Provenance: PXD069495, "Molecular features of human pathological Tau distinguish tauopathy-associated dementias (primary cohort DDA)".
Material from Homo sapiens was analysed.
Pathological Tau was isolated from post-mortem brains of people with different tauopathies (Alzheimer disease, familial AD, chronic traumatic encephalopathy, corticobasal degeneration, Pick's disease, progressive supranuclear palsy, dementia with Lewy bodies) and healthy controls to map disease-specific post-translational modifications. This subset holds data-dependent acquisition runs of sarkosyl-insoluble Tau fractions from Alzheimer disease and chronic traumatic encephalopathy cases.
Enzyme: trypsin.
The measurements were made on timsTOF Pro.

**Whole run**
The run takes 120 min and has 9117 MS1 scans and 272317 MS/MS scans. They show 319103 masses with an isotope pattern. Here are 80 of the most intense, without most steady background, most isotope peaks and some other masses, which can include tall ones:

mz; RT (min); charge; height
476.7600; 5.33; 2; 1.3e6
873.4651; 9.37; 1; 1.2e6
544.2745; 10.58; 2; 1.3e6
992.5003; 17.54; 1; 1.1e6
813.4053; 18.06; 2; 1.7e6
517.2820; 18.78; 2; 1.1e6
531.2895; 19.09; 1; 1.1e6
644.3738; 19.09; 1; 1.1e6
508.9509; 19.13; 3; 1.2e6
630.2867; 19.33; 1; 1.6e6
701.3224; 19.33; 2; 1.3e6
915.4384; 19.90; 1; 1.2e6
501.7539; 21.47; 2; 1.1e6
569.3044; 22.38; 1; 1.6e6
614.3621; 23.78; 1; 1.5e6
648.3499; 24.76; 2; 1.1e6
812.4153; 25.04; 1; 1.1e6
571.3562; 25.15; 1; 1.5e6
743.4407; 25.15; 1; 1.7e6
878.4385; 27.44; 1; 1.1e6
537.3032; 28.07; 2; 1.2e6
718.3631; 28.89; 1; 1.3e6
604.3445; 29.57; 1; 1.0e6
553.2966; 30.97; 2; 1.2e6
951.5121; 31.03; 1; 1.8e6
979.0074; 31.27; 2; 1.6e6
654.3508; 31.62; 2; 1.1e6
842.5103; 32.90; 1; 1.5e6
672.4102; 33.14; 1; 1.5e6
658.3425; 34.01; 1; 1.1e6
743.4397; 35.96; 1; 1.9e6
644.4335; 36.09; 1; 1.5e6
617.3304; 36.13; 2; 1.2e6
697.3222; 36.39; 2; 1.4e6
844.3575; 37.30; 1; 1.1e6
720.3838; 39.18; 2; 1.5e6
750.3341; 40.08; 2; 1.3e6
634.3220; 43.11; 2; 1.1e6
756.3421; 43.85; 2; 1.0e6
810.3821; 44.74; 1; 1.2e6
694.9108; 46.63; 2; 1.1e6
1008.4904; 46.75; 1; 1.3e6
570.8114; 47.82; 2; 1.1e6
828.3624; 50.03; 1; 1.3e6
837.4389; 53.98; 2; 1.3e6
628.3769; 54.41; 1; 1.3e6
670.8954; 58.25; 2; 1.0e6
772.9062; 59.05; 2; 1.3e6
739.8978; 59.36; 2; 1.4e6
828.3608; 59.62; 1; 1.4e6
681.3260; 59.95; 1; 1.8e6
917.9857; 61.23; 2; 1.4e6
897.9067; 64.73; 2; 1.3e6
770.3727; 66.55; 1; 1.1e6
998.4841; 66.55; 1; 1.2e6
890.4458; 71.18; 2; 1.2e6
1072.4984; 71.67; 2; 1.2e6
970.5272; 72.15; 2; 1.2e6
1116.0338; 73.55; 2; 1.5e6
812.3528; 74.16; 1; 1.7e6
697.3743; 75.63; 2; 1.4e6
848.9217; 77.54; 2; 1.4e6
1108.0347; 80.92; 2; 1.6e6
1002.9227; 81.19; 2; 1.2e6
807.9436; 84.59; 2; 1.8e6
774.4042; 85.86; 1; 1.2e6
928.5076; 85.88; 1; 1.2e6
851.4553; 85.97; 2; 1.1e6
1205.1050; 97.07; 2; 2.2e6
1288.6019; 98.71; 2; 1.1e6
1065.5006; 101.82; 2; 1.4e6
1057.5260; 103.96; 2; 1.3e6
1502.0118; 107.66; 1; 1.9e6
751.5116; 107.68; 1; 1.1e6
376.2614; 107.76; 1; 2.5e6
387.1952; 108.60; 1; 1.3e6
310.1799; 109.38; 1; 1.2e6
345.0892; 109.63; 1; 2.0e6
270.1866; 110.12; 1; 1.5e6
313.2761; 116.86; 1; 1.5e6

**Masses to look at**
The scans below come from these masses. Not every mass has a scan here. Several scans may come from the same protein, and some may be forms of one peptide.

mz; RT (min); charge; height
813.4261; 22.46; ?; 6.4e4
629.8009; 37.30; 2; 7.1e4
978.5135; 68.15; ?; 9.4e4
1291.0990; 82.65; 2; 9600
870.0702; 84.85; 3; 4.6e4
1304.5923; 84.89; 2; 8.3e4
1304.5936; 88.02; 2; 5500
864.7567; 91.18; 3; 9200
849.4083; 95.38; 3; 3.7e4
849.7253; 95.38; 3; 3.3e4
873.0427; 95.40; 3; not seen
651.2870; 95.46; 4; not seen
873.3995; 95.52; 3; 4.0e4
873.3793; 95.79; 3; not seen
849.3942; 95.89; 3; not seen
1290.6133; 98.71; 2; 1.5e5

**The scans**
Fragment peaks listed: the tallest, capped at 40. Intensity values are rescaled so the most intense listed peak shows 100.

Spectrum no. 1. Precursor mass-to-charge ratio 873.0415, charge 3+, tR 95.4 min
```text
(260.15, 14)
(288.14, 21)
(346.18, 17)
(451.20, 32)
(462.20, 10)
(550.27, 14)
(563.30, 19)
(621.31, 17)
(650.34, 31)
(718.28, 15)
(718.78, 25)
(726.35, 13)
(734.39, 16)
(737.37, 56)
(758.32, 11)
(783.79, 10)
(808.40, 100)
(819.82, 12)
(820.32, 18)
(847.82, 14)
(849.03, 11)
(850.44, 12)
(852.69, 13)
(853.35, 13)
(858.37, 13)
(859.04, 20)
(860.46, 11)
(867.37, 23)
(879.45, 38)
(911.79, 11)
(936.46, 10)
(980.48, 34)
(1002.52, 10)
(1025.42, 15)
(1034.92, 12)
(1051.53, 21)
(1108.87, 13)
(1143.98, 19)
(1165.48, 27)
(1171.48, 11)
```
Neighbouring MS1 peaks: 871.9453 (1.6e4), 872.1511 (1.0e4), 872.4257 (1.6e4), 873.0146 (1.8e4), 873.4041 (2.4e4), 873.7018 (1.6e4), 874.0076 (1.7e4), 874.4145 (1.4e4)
Best candidate: LC[Propionamide]YVALDFEQEMATAASSSSLEK with an iron(III) ion in place of three protons (+52.911 Da) (unlocalised)
Confidence: 0.90
Annotation:
```text
(260.15, 14) a2
(288.14, 21) b2
(346.18, 17) unknown
(451.20, 32) b3
(462.20, 10) unknown
(550.27, 14) b4
(563.30, 19) y5
(621.31, 17) b5
(650.34, 31) y6
(718.28, 15) unknown
(718.78, 25) unknown
(726.35, 13) unknown
(734.39, 16) b6
(737.37, 56) y7
(758.32, 11) unknown
(783.79, 10) unknown
(808.40, 100) y8
(819.82, 12) unknown
(820.32, 18) unknown
(847.82, 14) unknown
(849.03, 11) unknown
(850.44, 12) unknown
(852.69, 13) unknown
(853.35, 13) unknown
(858.37, 13) unknown
(859.04, 20) unknown
(860.46, 11) unknown
(867.37, 23) precursor-NH3^3+
(879.45, 38) y9
(911.79, 11) unknown
(936.46, 10) unknown
(980.48, 34) y10
(1002.52, 10) unknown
(1025.42, 15) y19-H2O^2+
(1034.92, 12) unknown
(1051.53, 21) y11
(1108.87, 13) unknown
(1143.98, 19) unknown
(1165.48, 27) y21^2+
(1171.48, 11) unknown
```

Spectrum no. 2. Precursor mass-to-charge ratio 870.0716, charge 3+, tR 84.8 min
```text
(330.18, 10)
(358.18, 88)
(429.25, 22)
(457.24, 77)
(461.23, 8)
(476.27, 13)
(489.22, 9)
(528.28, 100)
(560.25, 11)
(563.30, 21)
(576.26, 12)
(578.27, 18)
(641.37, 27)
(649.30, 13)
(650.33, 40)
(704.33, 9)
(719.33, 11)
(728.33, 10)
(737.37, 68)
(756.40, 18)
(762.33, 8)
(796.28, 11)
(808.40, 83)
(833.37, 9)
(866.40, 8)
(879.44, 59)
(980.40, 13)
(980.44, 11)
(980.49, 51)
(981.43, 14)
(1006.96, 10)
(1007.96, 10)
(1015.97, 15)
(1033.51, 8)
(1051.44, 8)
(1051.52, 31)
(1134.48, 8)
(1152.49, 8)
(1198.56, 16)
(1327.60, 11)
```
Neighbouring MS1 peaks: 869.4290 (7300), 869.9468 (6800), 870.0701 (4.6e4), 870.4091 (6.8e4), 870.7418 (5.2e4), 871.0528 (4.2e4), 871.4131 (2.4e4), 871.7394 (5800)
Best candidate: unidentified

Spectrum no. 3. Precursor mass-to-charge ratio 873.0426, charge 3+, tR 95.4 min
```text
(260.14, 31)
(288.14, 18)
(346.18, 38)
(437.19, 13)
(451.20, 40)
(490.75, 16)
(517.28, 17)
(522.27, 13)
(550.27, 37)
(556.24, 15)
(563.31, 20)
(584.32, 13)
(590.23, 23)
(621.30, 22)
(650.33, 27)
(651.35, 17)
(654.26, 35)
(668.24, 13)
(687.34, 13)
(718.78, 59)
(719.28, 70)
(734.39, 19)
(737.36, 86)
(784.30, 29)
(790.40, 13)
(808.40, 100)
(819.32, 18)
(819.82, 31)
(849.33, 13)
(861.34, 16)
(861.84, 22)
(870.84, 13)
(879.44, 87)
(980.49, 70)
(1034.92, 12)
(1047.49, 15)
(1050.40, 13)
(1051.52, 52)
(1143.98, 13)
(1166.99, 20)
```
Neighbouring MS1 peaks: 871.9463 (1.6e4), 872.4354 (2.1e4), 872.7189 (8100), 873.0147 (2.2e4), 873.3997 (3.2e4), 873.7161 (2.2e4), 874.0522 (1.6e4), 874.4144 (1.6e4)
Same precursor as scan 1 and at about the same time. A modification may sit on another residue here, which would move the fragments between the two sites. The peaks in common include scan 1's b6, y5, y6, y7, y8, y9, y10 and y11.
Best candidate: LC[Propionamide]YVALDFEQEMATAASSSSLEK and an iron(III) ion in place of three protons (+52.911 Da), position not fixed by the fragments
Confidence: 0.90
Annotation:
```text
(260.14, 31) a2
(288.14, 18) b2
(346.18, 38) unknown
(437.19, 13) internal C[Propionamide]YV
(451.20, 40) b3
(490.75, 16) y10^2+
(517.28, 17) unknown
(522.27, 13) a4
(550.27, 37) b4
(556.24, 15) unknown
(563.31, 20) y5
(584.32, 13) unknown
(590.23, 23) unknown
(621.30, 22) b5
(650.33, 27) y6
(651.35, 17) unknown
(654.26, 35) unknown
(668.24, 13) unknown
(687.34, 13) unknown
(718.78, 59) unknown
(719.28, 70) unknown
(734.39, 19) b6
(737.36, 86) y7
(784.30, 29) unknown
(790.40, 13) y8-H2O
(808.40, 100) y8
(819.32, 18) unknown
(819.82, 31) unknown
(849.33, 13) unknown
(861.34, 16) unknown
(861.84, 22) unknown
(870.84, 13) unknown
(879.44, 87) y9
(980.49, 70) y10
(1034.92, 12) unknown
(1047.49, 15) unknown
(1050.40, 13) unknown
(1051.52, 52) y11
(1143.98, 13) unknown
(1166.99, 20) unknown
```

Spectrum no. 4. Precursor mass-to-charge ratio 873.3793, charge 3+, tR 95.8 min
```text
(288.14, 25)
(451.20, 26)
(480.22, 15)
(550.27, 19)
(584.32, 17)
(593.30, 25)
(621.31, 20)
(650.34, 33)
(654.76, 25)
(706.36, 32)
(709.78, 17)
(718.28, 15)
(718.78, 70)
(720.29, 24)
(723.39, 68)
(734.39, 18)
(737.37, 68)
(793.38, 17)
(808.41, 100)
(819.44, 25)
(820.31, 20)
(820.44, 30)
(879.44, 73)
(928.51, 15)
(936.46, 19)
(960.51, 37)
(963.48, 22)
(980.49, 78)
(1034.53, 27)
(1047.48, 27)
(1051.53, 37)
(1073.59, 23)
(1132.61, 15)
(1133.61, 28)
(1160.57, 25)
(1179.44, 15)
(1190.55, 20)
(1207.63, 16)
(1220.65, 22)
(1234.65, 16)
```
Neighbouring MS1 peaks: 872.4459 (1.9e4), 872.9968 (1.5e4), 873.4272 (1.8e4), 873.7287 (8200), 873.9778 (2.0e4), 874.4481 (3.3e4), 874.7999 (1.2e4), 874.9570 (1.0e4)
Compared with scan 3, this peptide measures about 1.01 Da heavier. Shared peaks include scan 3's b5, b6, y6, y7, y8, y9, y10 and y11.
Best candidate: LC[Propionamide]YVALDFEQEM[Oxidation]ATAASSSSLEK and a calcium ion in place of two protons (+37.947 Da), position not fixed by the fragments
Confidence: 0.90
Annotation:
```text
(288.14, 25) b2
(451.20, 26) b3
(480.22, 15) unknown
(550.27, 19) b4
(584.32, 17) unknown
(593.30, 25) unknown
(621.31, 20) b5
(650.34, 33) y6
(654.76, 25) unknown
(706.36, 32) unknown
(709.78, 17) unknown
(718.28, 15) unknown
(718.78, 70) unknown
(720.29, 24) unknown
(723.39, 68) unknown
(734.39, 18) b6
(737.37, 68) y7
(793.38, 17) unknown
(808.41, 100) y8
(819.44, 25) unknown
(820.31, 20) unknown
(820.44, 30) unknown
(879.44, 73) y9
(928.51, 15) unknown
(936.46, 19) unknown
(960.51, 37) unknown
(963.48, 22) unknown
(980.49, 78) y10
(1034.53, 27) unknown
(1047.48, 27) unknown
(1051.53, 37) y11
(1073.59, 23) unknown
(1132.61, 15) unknown
(1133.61, 28) unknown
(1160.57, 25) unknown
(1179.44, 15) unknown
(1190.55, 20) unknown
(1207.63, 16) unknown
(1220.65, 22) unknown
(1234.65, 16) unknown
```

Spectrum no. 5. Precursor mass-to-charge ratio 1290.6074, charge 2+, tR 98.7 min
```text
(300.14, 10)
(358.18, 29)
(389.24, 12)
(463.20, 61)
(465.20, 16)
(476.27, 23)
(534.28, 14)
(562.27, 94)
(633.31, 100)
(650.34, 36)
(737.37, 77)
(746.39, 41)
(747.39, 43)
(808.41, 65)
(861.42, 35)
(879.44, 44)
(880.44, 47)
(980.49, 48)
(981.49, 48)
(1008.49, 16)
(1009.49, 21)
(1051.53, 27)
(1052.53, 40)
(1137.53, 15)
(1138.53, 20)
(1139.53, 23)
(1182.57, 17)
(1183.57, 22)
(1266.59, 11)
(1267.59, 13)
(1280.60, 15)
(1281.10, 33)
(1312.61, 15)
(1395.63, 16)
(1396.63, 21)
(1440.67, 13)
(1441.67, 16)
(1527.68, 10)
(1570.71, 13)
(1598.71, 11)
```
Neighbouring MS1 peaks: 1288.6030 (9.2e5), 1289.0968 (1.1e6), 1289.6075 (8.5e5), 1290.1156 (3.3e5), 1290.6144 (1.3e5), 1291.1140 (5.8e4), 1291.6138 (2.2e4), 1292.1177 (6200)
Relative to scan 4, this peptide measures about 37.92 Da lighter. Recurring here: that scan's y6, y7, y8, y9, y10 and y11.
Best candidate: LC[Propionamide]YVALDFEQEM[Oxidation]ATAASSSSLEK
Confidence: 0.90
Annotation:
```text
(300.14, 10) unknown
(358.18, 29) unknown
(389.24, 12) y3
(463.20, 61) unknown
(465.20, 16) unknown
(476.27, 23) y4
(534.28, 14) unknown
(562.27, 94) unknown
(633.31, 100) y6-NH3
(650.34, 36) y6
(737.37, 77) y7
(746.39, 41) unknown
(747.39, 43) unknown
(808.41, 65) y8
(861.42, 35) unknown
(879.44, 44) y9
(880.44, 47) y9 isotope
(980.49, 48) y10
(981.49, 48) y10 isotope
(1008.49, 16) unknown
(1009.49, 21) unknown
(1051.53, 27) y11
(1052.53, 40) unknown
(1137.53, 15) unknown
(1138.53, 20) unknown
(1139.53, 23) unknown
(1182.57, 17) unknown
(1183.57, 22) unknown
(1266.59, 11) unknown
(1267.59, 13) unknown
(1280.60, 15) unknown
(1281.10, 33) unknown
(1312.61, 15) unknown
(1395.63, 16) unknown
(1396.63, 21) unknown
(1440.67, 13) unknown
(1441.67, 16) unknown
(1527.68, 10) unknown
(1570.71, 13) unknown
(1598.71, 11) unknown
```

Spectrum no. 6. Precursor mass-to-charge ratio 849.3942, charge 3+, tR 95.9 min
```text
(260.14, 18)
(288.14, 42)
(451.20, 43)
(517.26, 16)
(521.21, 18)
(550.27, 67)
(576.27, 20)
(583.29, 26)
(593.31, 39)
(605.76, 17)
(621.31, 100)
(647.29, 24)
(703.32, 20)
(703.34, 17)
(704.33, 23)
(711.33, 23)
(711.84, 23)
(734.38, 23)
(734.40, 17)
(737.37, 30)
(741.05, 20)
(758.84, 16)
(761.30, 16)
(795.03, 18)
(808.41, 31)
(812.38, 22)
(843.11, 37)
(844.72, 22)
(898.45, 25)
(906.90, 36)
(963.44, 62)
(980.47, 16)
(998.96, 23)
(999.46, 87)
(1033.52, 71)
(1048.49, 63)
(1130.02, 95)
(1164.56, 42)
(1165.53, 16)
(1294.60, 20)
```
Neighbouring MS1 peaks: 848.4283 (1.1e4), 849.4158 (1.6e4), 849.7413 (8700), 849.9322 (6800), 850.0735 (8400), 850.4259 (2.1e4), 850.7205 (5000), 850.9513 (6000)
Against scan 1, the neutral mass is about 70.94 Da lighter. The peaks in common include scan 1's b2, b3, b4, b5, b6, y7 and y8. Moved by the same mass, divided by the ion's charge: scan 1's y21^2+ to 1130.02.
Best candidate: LC[Propionamide]YVALDFEQEMAT[Dehydrated]AASSSSLEK
Confidence: 0.85
Annotation:
```text
(260.14, 18) a2
(288.14, 42) b2
(451.20, 43) b3
(517.26, 16) y11^2+
(521.21, 18) unknown
(550.27, 67) b4
(576.27, 20) unknown
(583.29, 26) unknown
(593.31, 39) a5
(605.76, 17) unknown
(621.31, 100) b5
(647.29, 24) y13^2+
(703.32, 20) unknown
(703.34, 17) unknown
(704.33, 23) unknown
(711.33, 23) y14^2+
(711.84, 23) y14^2+ isotope
(734.38, 23) b6
(734.40, 17) unknown
(737.37, 30) y7
(741.05, 20) unknown
(758.84, 16) unknown
(761.30, 16) unknown
(795.03, 18) unknown
(808.41, 31) y8
(812.38, 22) unknown
(843.11, 37) unknown
(844.72, 22) unknown
(898.45, 25) unknown
(906.90, 36) y17^2+
(963.44, 62) y18^2+
(980.47, 16) unknown
(998.96, 23) y19^2+
(999.46, 87) unknown
(1033.52, 71) y11
(1048.49, 63) y20^2+
(1130.02, 95) y21^2+
(1164.56, 42) y12
(1165.53, 16) unknown
(1294.60, 20) unknown
```

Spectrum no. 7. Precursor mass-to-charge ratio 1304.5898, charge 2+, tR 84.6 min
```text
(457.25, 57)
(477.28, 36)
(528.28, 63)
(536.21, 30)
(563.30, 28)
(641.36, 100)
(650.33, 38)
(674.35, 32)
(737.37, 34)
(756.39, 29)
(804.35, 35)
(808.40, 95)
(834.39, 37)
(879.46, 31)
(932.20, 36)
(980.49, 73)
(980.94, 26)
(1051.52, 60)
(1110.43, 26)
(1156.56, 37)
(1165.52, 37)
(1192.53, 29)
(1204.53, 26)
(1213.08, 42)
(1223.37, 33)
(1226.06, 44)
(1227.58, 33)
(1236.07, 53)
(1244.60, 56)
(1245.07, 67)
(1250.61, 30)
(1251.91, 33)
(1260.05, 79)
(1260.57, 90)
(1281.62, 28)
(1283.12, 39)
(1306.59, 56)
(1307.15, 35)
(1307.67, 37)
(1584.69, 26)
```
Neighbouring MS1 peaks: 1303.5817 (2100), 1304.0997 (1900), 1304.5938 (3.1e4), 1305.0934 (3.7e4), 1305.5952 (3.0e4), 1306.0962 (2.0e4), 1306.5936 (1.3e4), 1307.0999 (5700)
Best candidate: unidentified

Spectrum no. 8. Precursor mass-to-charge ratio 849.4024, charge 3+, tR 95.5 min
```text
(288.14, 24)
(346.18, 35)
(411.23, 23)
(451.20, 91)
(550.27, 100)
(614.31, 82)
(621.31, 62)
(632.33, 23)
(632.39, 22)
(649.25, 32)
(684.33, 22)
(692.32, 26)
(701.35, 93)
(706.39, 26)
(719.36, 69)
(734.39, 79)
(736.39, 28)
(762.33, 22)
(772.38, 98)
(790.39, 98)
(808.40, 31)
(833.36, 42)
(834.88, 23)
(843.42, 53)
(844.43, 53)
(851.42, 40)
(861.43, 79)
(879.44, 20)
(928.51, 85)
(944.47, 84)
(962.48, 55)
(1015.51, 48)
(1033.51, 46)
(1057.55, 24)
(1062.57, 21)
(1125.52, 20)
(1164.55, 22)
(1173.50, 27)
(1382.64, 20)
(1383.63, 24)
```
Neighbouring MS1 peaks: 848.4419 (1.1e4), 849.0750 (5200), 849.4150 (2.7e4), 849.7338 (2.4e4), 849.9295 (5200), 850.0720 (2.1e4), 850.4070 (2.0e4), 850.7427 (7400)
Best candidate: no peptide assigned

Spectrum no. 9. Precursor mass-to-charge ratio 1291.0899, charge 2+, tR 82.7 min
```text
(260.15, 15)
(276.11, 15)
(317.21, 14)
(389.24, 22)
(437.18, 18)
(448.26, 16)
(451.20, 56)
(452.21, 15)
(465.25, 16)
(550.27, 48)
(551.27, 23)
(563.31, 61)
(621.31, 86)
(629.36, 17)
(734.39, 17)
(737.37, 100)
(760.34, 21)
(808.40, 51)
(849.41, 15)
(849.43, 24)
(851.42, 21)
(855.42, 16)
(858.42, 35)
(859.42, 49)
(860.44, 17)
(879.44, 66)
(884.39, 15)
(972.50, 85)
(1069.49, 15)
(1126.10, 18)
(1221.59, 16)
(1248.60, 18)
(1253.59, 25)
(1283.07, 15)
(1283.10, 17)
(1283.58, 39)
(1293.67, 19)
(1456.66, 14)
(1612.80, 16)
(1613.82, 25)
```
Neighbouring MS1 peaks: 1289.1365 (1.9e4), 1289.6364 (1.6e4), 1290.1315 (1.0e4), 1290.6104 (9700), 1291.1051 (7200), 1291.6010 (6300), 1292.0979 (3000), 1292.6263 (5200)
Relative to scan 5, this peptide measures about 0.96 Da heavier. Recurring here: scan 5's y3, y7, y8 and y9.
Best candidate: LC[Propionamide]YVALDFEQ[Deamidated]EM[Oxidation]ATAASSSSLEK
Confidence: 0.70
Alternative assignments: LC[Propionamide]YVALDFEQEM[Oxidation]ATAASSSSLEK with an M+1 precursor, 0.20
Either deamidation, or the instrument picked a heavier isotope.
Annotation for the leading candidate:
```text
(260.15, 15) a2
(276.11, 15) unknown
(317.21, 14) unknown
(389.24, 22) y3
(437.18, 18) internal C[Propionamide]YV
(448.26, 16) unknown
(451.20, 56) b3
(452.21, 15) unknown
(465.25, 16) unknown
(550.27, 48) b4
(551.27, 23) unknown
(563.31, 61) y5
(621.31, 86) b5
(629.36, 17) unknown
(734.39, 17) b6
(737.37, 100) y7
(760.34, 21) unknown
(808.40, 51) y8
(849.41, 15) unknown
(849.43, 24) b7
(851.42, 21) unknown
(855.42, 16) unknown
(858.42, 35) unknown
(859.42, 49) unknown
(860.44, 17) unknown
(879.44, 66) y9
(884.39, 15) unknown
(972.50, 85) unknown
(1069.49, 15) unknown
(1126.10, 18) unknown
(1221.59, 16) unknown
(1248.60, 18) unknown
(1253.59, 25) unknown
(1283.07, 15) unknown
(1283.10, 17) unknown
(1283.58, 39) unknown
(1293.67, 19) unknown
(1456.66, 14) y14
(1612.80, 16) unknown
(1613.82, 25) unknown
```

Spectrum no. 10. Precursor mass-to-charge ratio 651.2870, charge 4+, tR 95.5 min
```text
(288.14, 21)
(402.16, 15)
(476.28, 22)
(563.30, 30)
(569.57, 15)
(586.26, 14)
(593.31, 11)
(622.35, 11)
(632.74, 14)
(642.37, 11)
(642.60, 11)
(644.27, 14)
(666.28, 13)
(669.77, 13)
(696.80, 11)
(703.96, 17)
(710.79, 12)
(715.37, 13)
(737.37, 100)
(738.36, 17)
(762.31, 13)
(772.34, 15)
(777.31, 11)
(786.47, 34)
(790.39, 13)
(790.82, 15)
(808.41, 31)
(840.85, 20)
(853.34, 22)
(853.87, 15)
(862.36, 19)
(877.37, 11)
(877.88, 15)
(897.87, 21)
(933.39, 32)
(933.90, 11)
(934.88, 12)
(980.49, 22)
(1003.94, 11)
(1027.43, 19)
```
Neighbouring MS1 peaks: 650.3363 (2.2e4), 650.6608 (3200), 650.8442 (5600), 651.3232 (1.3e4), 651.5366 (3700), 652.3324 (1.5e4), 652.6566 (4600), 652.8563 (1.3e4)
Best candidate: LC[Propionamide]YVALDFEQEMATAASSSSLEK with a calcium ion in place of two protons (+37.947 Da) (unlocalised)
Confidence: 0.40
Annotation:
```text
(288.14, 21) b2
(402.16, 15) unknown
(476.28, 22) y4
(563.30, 30) y5
(569.57, 15) unknown
(586.26, 14) unknown
(593.31, 11) unknown
(622.35, 11) unknown
(632.74, 14) unknown
(642.37, 11) unknown
(642.60, 11) unknown
(644.27, 14) unknown
(666.28, 13) unknown
(669.77, 13) unknown
(696.80, 11) unknown
(703.96, 17) unknown
(710.79, 12) unknown
(715.37, 13) unknown
(737.37, 100) y7
(738.36, 17) unknown
(762.31, 13) unknown
(772.34, 15) unknown
(777.31, 11) unknown
(786.47, 34) unknown
(790.39, 13) y8-H2O
(790.82, 15) unknown
(808.41, 31) y8
(840.85, 20) unknown
(853.34, 22) unknown
(853.87, 15) unknown
(862.36, 19) unknown
(877.37, 11) y16^2+
(877.88, 15) unknown
(897.87, 21) unknown
(933.39, 32) unknown
(933.90, 11) unknown
(934.88, 12) y17^2+
(980.49, 22) y10
(1003.94, 11) unknown
(1027.43, 19) unknown
```

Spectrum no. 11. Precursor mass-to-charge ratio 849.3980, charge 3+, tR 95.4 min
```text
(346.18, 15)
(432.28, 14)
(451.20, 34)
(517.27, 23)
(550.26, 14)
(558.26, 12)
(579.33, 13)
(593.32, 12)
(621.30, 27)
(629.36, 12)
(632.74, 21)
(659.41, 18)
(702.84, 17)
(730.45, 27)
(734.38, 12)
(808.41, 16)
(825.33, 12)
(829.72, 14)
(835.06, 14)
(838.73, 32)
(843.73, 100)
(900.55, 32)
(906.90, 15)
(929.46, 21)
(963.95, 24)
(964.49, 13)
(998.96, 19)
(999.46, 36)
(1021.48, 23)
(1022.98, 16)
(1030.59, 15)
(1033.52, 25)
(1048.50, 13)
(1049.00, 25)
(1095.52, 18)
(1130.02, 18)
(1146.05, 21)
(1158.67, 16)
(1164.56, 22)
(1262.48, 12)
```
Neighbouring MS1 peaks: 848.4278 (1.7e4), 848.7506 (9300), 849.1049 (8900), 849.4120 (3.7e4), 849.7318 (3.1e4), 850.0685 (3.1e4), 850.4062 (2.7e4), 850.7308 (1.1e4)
Best candidate: LC[Propionamide]YVALDFEQEMAT[Dehydrated]AASSSSLEK
Confidence: 0.30
Annotation:
```text
(346.18, 15) unknown
(432.28, 14) unknown
(451.20, 34) b3
(517.27, 23) y11^2+
(550.26, 14) b4
(558.26, 12) unknown
(579.33, 13) unknown
(593.32, 12) unknown
(621.30, 27) b5
(629.36, 12) unknown
(632.74, 21) unknown
(659.41, 18) unknown
(702.84, 17) unknown
(730.45, 27) unknown
(734.38, 12) b6
(808.41, 16) y8
(825.33, 12) unknown
(829.72, 14) unknown
(835.06, 14) unknown
(838.73, 32) unknown
(843.73, 100) precursor-NH3^3+
(900.55, 32) unknown
(906.90, 15) y17^2+
(929.46, 21) unknown
(963.95, 24) unknown
(964.49, 13) unknown
(998.96, 19) y19^2+
(999.46, 36) y19^2+ isotope
(1021.48, 23) unknown
(1022.98, 16) unknown
(1030.59, 15) unknown
(1033.52, 25) y11
(1048.50, 13) y20^2+
(1049.00, 25) y20^2+ isotope
(1095.52, 18) unknown
(1130.02, 18) y21^2+
(1146.05, 21) unknown
(1158.67, 16) unknown
(1164.56, 22) y12
(1262.48, 12) unknown
```

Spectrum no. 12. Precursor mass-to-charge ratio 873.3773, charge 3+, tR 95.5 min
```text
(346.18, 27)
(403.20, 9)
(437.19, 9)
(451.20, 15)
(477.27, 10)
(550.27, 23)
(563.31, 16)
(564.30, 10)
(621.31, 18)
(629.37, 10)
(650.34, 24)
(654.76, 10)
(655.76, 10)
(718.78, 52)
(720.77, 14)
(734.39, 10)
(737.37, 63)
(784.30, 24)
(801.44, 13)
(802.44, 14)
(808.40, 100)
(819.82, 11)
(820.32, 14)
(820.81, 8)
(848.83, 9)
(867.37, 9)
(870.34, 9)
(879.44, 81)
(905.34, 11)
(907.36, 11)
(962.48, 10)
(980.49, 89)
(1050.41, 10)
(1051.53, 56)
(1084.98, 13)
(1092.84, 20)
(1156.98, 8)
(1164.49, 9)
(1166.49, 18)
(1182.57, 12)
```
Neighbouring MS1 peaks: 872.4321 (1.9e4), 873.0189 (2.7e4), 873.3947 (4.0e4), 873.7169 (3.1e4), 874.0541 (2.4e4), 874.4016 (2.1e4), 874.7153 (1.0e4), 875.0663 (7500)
Same precursor as scan 4 and at about the same time. A modification may sit on another residue here, which would move the fragments between the two sites. The peaks in common include that scan's b5, b6, y6, y7, y8, y9, y10 and y11.
Best candidate: LC[Propionamide]YVALDFEQEM[Oxidation]ATAASSSSLEK + a calcium ion in place of two protons (+37.947 Da) (site open)
Confidence: 0.90
Annotation:
```text
(346.18, 27) unknown
(403.20, 9) unknown
(437.19, 9) internal C[Propionamide]YV
(451.20, 15) b3
(477.27, 10) unknown
(550.27, 23) b4
(563.31, 16) y5
(564.30, 10) unknown
(621.31, 18) b5
(629.37, 10) unknown
(650.34, 24) y6
(654.76, 10) unknown
(655.76, 10) unknown
(718.78, 52) unknown
(720.77, 14) unknown
(734.39, 10) b6
(737.37, 63) y7
(784.30, 24) unknown
(801.44, 13) unknown
(802.44, 14) unknown
(808.40, 100) y8
(819.82, 11) unknown
(820.32, 14) unknown
(820.81, 8) unknown
(848.83, 9) unknown
(867.37, 9) unknown
(870.34, 9) unknown
(879.44, 81) y9
(905.34, 11) unknown
(907.36, 11) unknown
(962.48, 10) y10-H2O
(980.49, 89) y10
(1050.41, 10) unknown
(1051.53, 56) y11
(1084.98, 13) unknown
(1092.84, 20) unknown
(1156.98, 8) unknown
(1164.49, 9) unknown
(1166.49, 18) unknown
(1182.57, 12) unknown
```

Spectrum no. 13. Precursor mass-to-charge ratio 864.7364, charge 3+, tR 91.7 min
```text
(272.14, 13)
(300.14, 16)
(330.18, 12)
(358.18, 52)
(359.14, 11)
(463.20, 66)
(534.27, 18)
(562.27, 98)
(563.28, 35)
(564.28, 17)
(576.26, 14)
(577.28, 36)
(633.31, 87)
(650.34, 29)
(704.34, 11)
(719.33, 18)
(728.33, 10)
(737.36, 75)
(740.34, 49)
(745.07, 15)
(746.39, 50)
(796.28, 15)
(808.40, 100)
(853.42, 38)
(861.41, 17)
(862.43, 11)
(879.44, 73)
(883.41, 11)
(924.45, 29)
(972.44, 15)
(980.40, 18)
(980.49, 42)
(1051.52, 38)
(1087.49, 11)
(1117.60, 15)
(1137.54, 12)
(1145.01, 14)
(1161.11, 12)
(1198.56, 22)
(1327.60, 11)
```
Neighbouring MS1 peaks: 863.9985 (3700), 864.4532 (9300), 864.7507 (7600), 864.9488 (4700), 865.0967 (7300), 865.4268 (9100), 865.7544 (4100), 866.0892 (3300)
Best candidate: unknown

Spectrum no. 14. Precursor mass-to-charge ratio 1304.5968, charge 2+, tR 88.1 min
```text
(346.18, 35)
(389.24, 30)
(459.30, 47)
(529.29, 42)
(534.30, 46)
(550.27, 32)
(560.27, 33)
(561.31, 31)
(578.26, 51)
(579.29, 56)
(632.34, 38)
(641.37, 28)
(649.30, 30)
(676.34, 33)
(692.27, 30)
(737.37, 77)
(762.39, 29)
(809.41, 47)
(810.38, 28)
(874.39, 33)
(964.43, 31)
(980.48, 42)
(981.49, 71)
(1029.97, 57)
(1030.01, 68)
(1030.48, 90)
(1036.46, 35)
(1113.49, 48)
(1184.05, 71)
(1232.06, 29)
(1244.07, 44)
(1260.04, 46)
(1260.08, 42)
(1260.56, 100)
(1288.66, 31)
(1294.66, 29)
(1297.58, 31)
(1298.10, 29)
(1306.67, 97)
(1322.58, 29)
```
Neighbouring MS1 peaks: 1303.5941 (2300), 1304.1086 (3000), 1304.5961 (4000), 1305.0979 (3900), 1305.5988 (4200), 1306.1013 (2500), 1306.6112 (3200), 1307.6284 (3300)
Best candidate: [Formyl]-LC[Propionamide]YVALDFEQEM[Oxidation]ATAASSSSLEK
Confidence: 0.35
Annotation:
```text
(346.18, 35) unknown
(389.24, 30) y3
(459.30, 47) unknown
(529.29, 42) unknown
(534.30, 46) unknown
(550.27, 32) a4
(560.27, 33) unknown
(561.31, 31) unknown
(578.26, 51) b4
(579.29, 56) unknown
(632.34, 38) unknown
(641.37, 28) unknown
(649.30, 30) b5
(676.34, 33) unknown
(692.27, 30) unknown
(737.37, 77) y7
(762.39, 29) b6
(809.41, 47) unknown
(810.38, 28) unknown
(874.39, 33) unknown
(964.43, 31) unknown
(980.48, 42) y10
(981.49, 71) unknown
(1029.97, 57) unknown
(1030.01, 68) unknown
(1030.48, 90) unknown
(1036.46, 35) unknown
(1113.49, 48) unknown
(1184.05, 71) unknown
(1232.06, 29) unknown
(1244.07, 44) unknown
(1260.04, 46) unknown
(1260.08, 42) unknown
(1260.56, 100) unknown
(1288.66, 31) unknown
(1294.66, 29) unknown
(1297.58, 31) unknown
(1298.10, 29) unknown
(1306.67, 97) unknown
(1322.58, 29) unknown
```

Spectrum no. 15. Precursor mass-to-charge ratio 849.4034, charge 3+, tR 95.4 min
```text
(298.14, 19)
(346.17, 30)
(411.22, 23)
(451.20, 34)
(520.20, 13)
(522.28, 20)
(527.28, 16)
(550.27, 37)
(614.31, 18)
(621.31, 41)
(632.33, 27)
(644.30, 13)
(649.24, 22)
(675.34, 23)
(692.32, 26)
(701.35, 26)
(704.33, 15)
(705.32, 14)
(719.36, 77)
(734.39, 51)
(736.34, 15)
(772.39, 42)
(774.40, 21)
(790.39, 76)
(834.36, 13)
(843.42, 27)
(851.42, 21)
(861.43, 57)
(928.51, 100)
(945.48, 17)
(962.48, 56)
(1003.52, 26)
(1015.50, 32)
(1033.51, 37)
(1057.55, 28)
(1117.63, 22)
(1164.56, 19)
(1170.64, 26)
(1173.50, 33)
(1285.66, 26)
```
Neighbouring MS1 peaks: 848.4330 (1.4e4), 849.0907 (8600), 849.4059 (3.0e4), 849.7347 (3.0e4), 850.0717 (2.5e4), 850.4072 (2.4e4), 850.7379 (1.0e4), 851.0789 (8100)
Best candidate: LC[Propionamide]YVALDFEQEMATAASSSS[Dehydrated]LEK
Confidence: 0.25
Alternative assignments: LC[Propionamide]YVALDFEQEMATAASSS[Dehydrated]SLEK, 0.25; LC[Propionamide]YVALDFEQEMATAASSSSLE[Dehydrated]K, 0.20; LC[Propionamide]YVALDFEQEMATAASS[Dehydrated]SSLEK, 0.15
Positional isomers that this scan does not fully resolve.
Annotation for the leading candidate:
```text
(298.14, 19) unknown
(346.17, 30) unknown
(411.22, 23) unknown
(451.20, 34) b3
(520.20, 13) internal DFEQ
(522.28, 20) a4
(527.28, 16) y5-H2O
(550.27, 37) b4
(614.31, 18) y6-H2O
(621.31, 41) b5
(632.33, 27) y6
(644.30, 13) unknown
(649.24, 22) unknown
(675.34, 23) unknown
(692.32, 26) unknown
(701.35, 26) y7-H2O
(704.33, 15) unknown
(705.32, 14) unknown
(719.36, 77) y7
(734.39, 51) b6
(736.34, 15) unknown
(772.39, 42) y8-H2O
(774.40, 21) unknown
(790.39, 76) y8
(834.36, 13) unknown
(843.42, 27) y9-H2O
(851.42, 21) unknown
(861.43, 57) y9
(928.51, 100) unknown
(945.48, 17) unknown
(962.48, 56) y10
(1003.52, 26) unknown
(1015.50, 32) y11-H2O
(1033.51, 37) y11
(1057.55, 28) unknown
(1117.63, 22) unknown
(1164.56, 19) y12
(1170.64, 26) unknown
(1173.50, 33) unknown
(1285.66, 26) unknown
```

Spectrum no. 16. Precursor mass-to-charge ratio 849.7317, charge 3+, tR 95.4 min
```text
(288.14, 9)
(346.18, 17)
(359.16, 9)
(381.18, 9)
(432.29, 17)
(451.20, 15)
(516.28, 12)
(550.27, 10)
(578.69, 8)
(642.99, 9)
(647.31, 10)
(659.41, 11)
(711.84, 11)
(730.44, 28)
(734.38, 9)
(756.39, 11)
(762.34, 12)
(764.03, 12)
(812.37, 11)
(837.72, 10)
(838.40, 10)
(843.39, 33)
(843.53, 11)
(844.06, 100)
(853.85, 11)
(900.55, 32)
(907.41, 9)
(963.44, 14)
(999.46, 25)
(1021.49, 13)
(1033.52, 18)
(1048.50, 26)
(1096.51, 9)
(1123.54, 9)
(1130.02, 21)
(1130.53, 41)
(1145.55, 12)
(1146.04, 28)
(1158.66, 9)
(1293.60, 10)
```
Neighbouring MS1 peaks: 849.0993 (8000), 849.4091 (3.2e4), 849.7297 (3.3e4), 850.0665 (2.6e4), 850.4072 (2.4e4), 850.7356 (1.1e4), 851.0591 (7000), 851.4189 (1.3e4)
Best candidate: no confident match

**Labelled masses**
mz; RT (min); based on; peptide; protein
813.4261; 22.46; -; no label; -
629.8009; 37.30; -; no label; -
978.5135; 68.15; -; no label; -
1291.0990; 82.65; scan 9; LC[Propionamide]YVALDFEQ[Deamidated]EM[Oxidation]ATAASSSSLEK (uncertain); ACTG1 (or a close relative)
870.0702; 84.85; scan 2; no label; -
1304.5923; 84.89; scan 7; no label; -
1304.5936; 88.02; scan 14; [Formyl]-LC[Propionamide]YVALDFEQEM[Oxidation]ATAASSSSLEK (only a guess); ACTG1 (or a close relative), if the peptide is right
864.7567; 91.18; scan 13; no label; -
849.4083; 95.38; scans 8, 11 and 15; LC[Propionamide]YVALDFEQEMAT[Dehydrated]AASSSSLEK (only a guess); ACTG1 (or a close relative), if the peptide is right
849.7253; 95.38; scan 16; no label; -
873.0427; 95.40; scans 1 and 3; LC[Propionamide]YVALDFEQEMATAASSSSLEK with an iron(III) ion in place of three protons (+52.911 Da) (unlocalised); ACTG1 (or a close relative)
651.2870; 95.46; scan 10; LC[Propionamide]YVALDFEQEMATAASSSSLEK plus a calcium ion in place of two protons (+37.947 Da), site not determined (only a guess); ACTG1 (or a close relative), if the peptide is right
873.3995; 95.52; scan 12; LC[Propionamide]YVALDFEQEM[Oxidation]ATAASSSSLEK, carrying a calcium ion in place of two protons (+37.947 Da) at an undetermined site; ACTG1 (or a close relative)
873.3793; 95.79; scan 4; LC[Propionamide]YVALDFEQEM[Oxidation]ATAASSSSLEK and a calcium ion in place of two protons (+37.947 Da), position not fixed by the fragments; ACTG1 (or a close relative)
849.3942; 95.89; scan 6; LC[Propionamide]YVALDFEQEMAT[Dehydrated]AASSSSLEK; ACTG1 (or a close relative)
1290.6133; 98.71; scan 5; LC[Propionamide]YVALDFEQEM[Oxidation]ATAASSSSLEK; ACTG1 (or a close relative)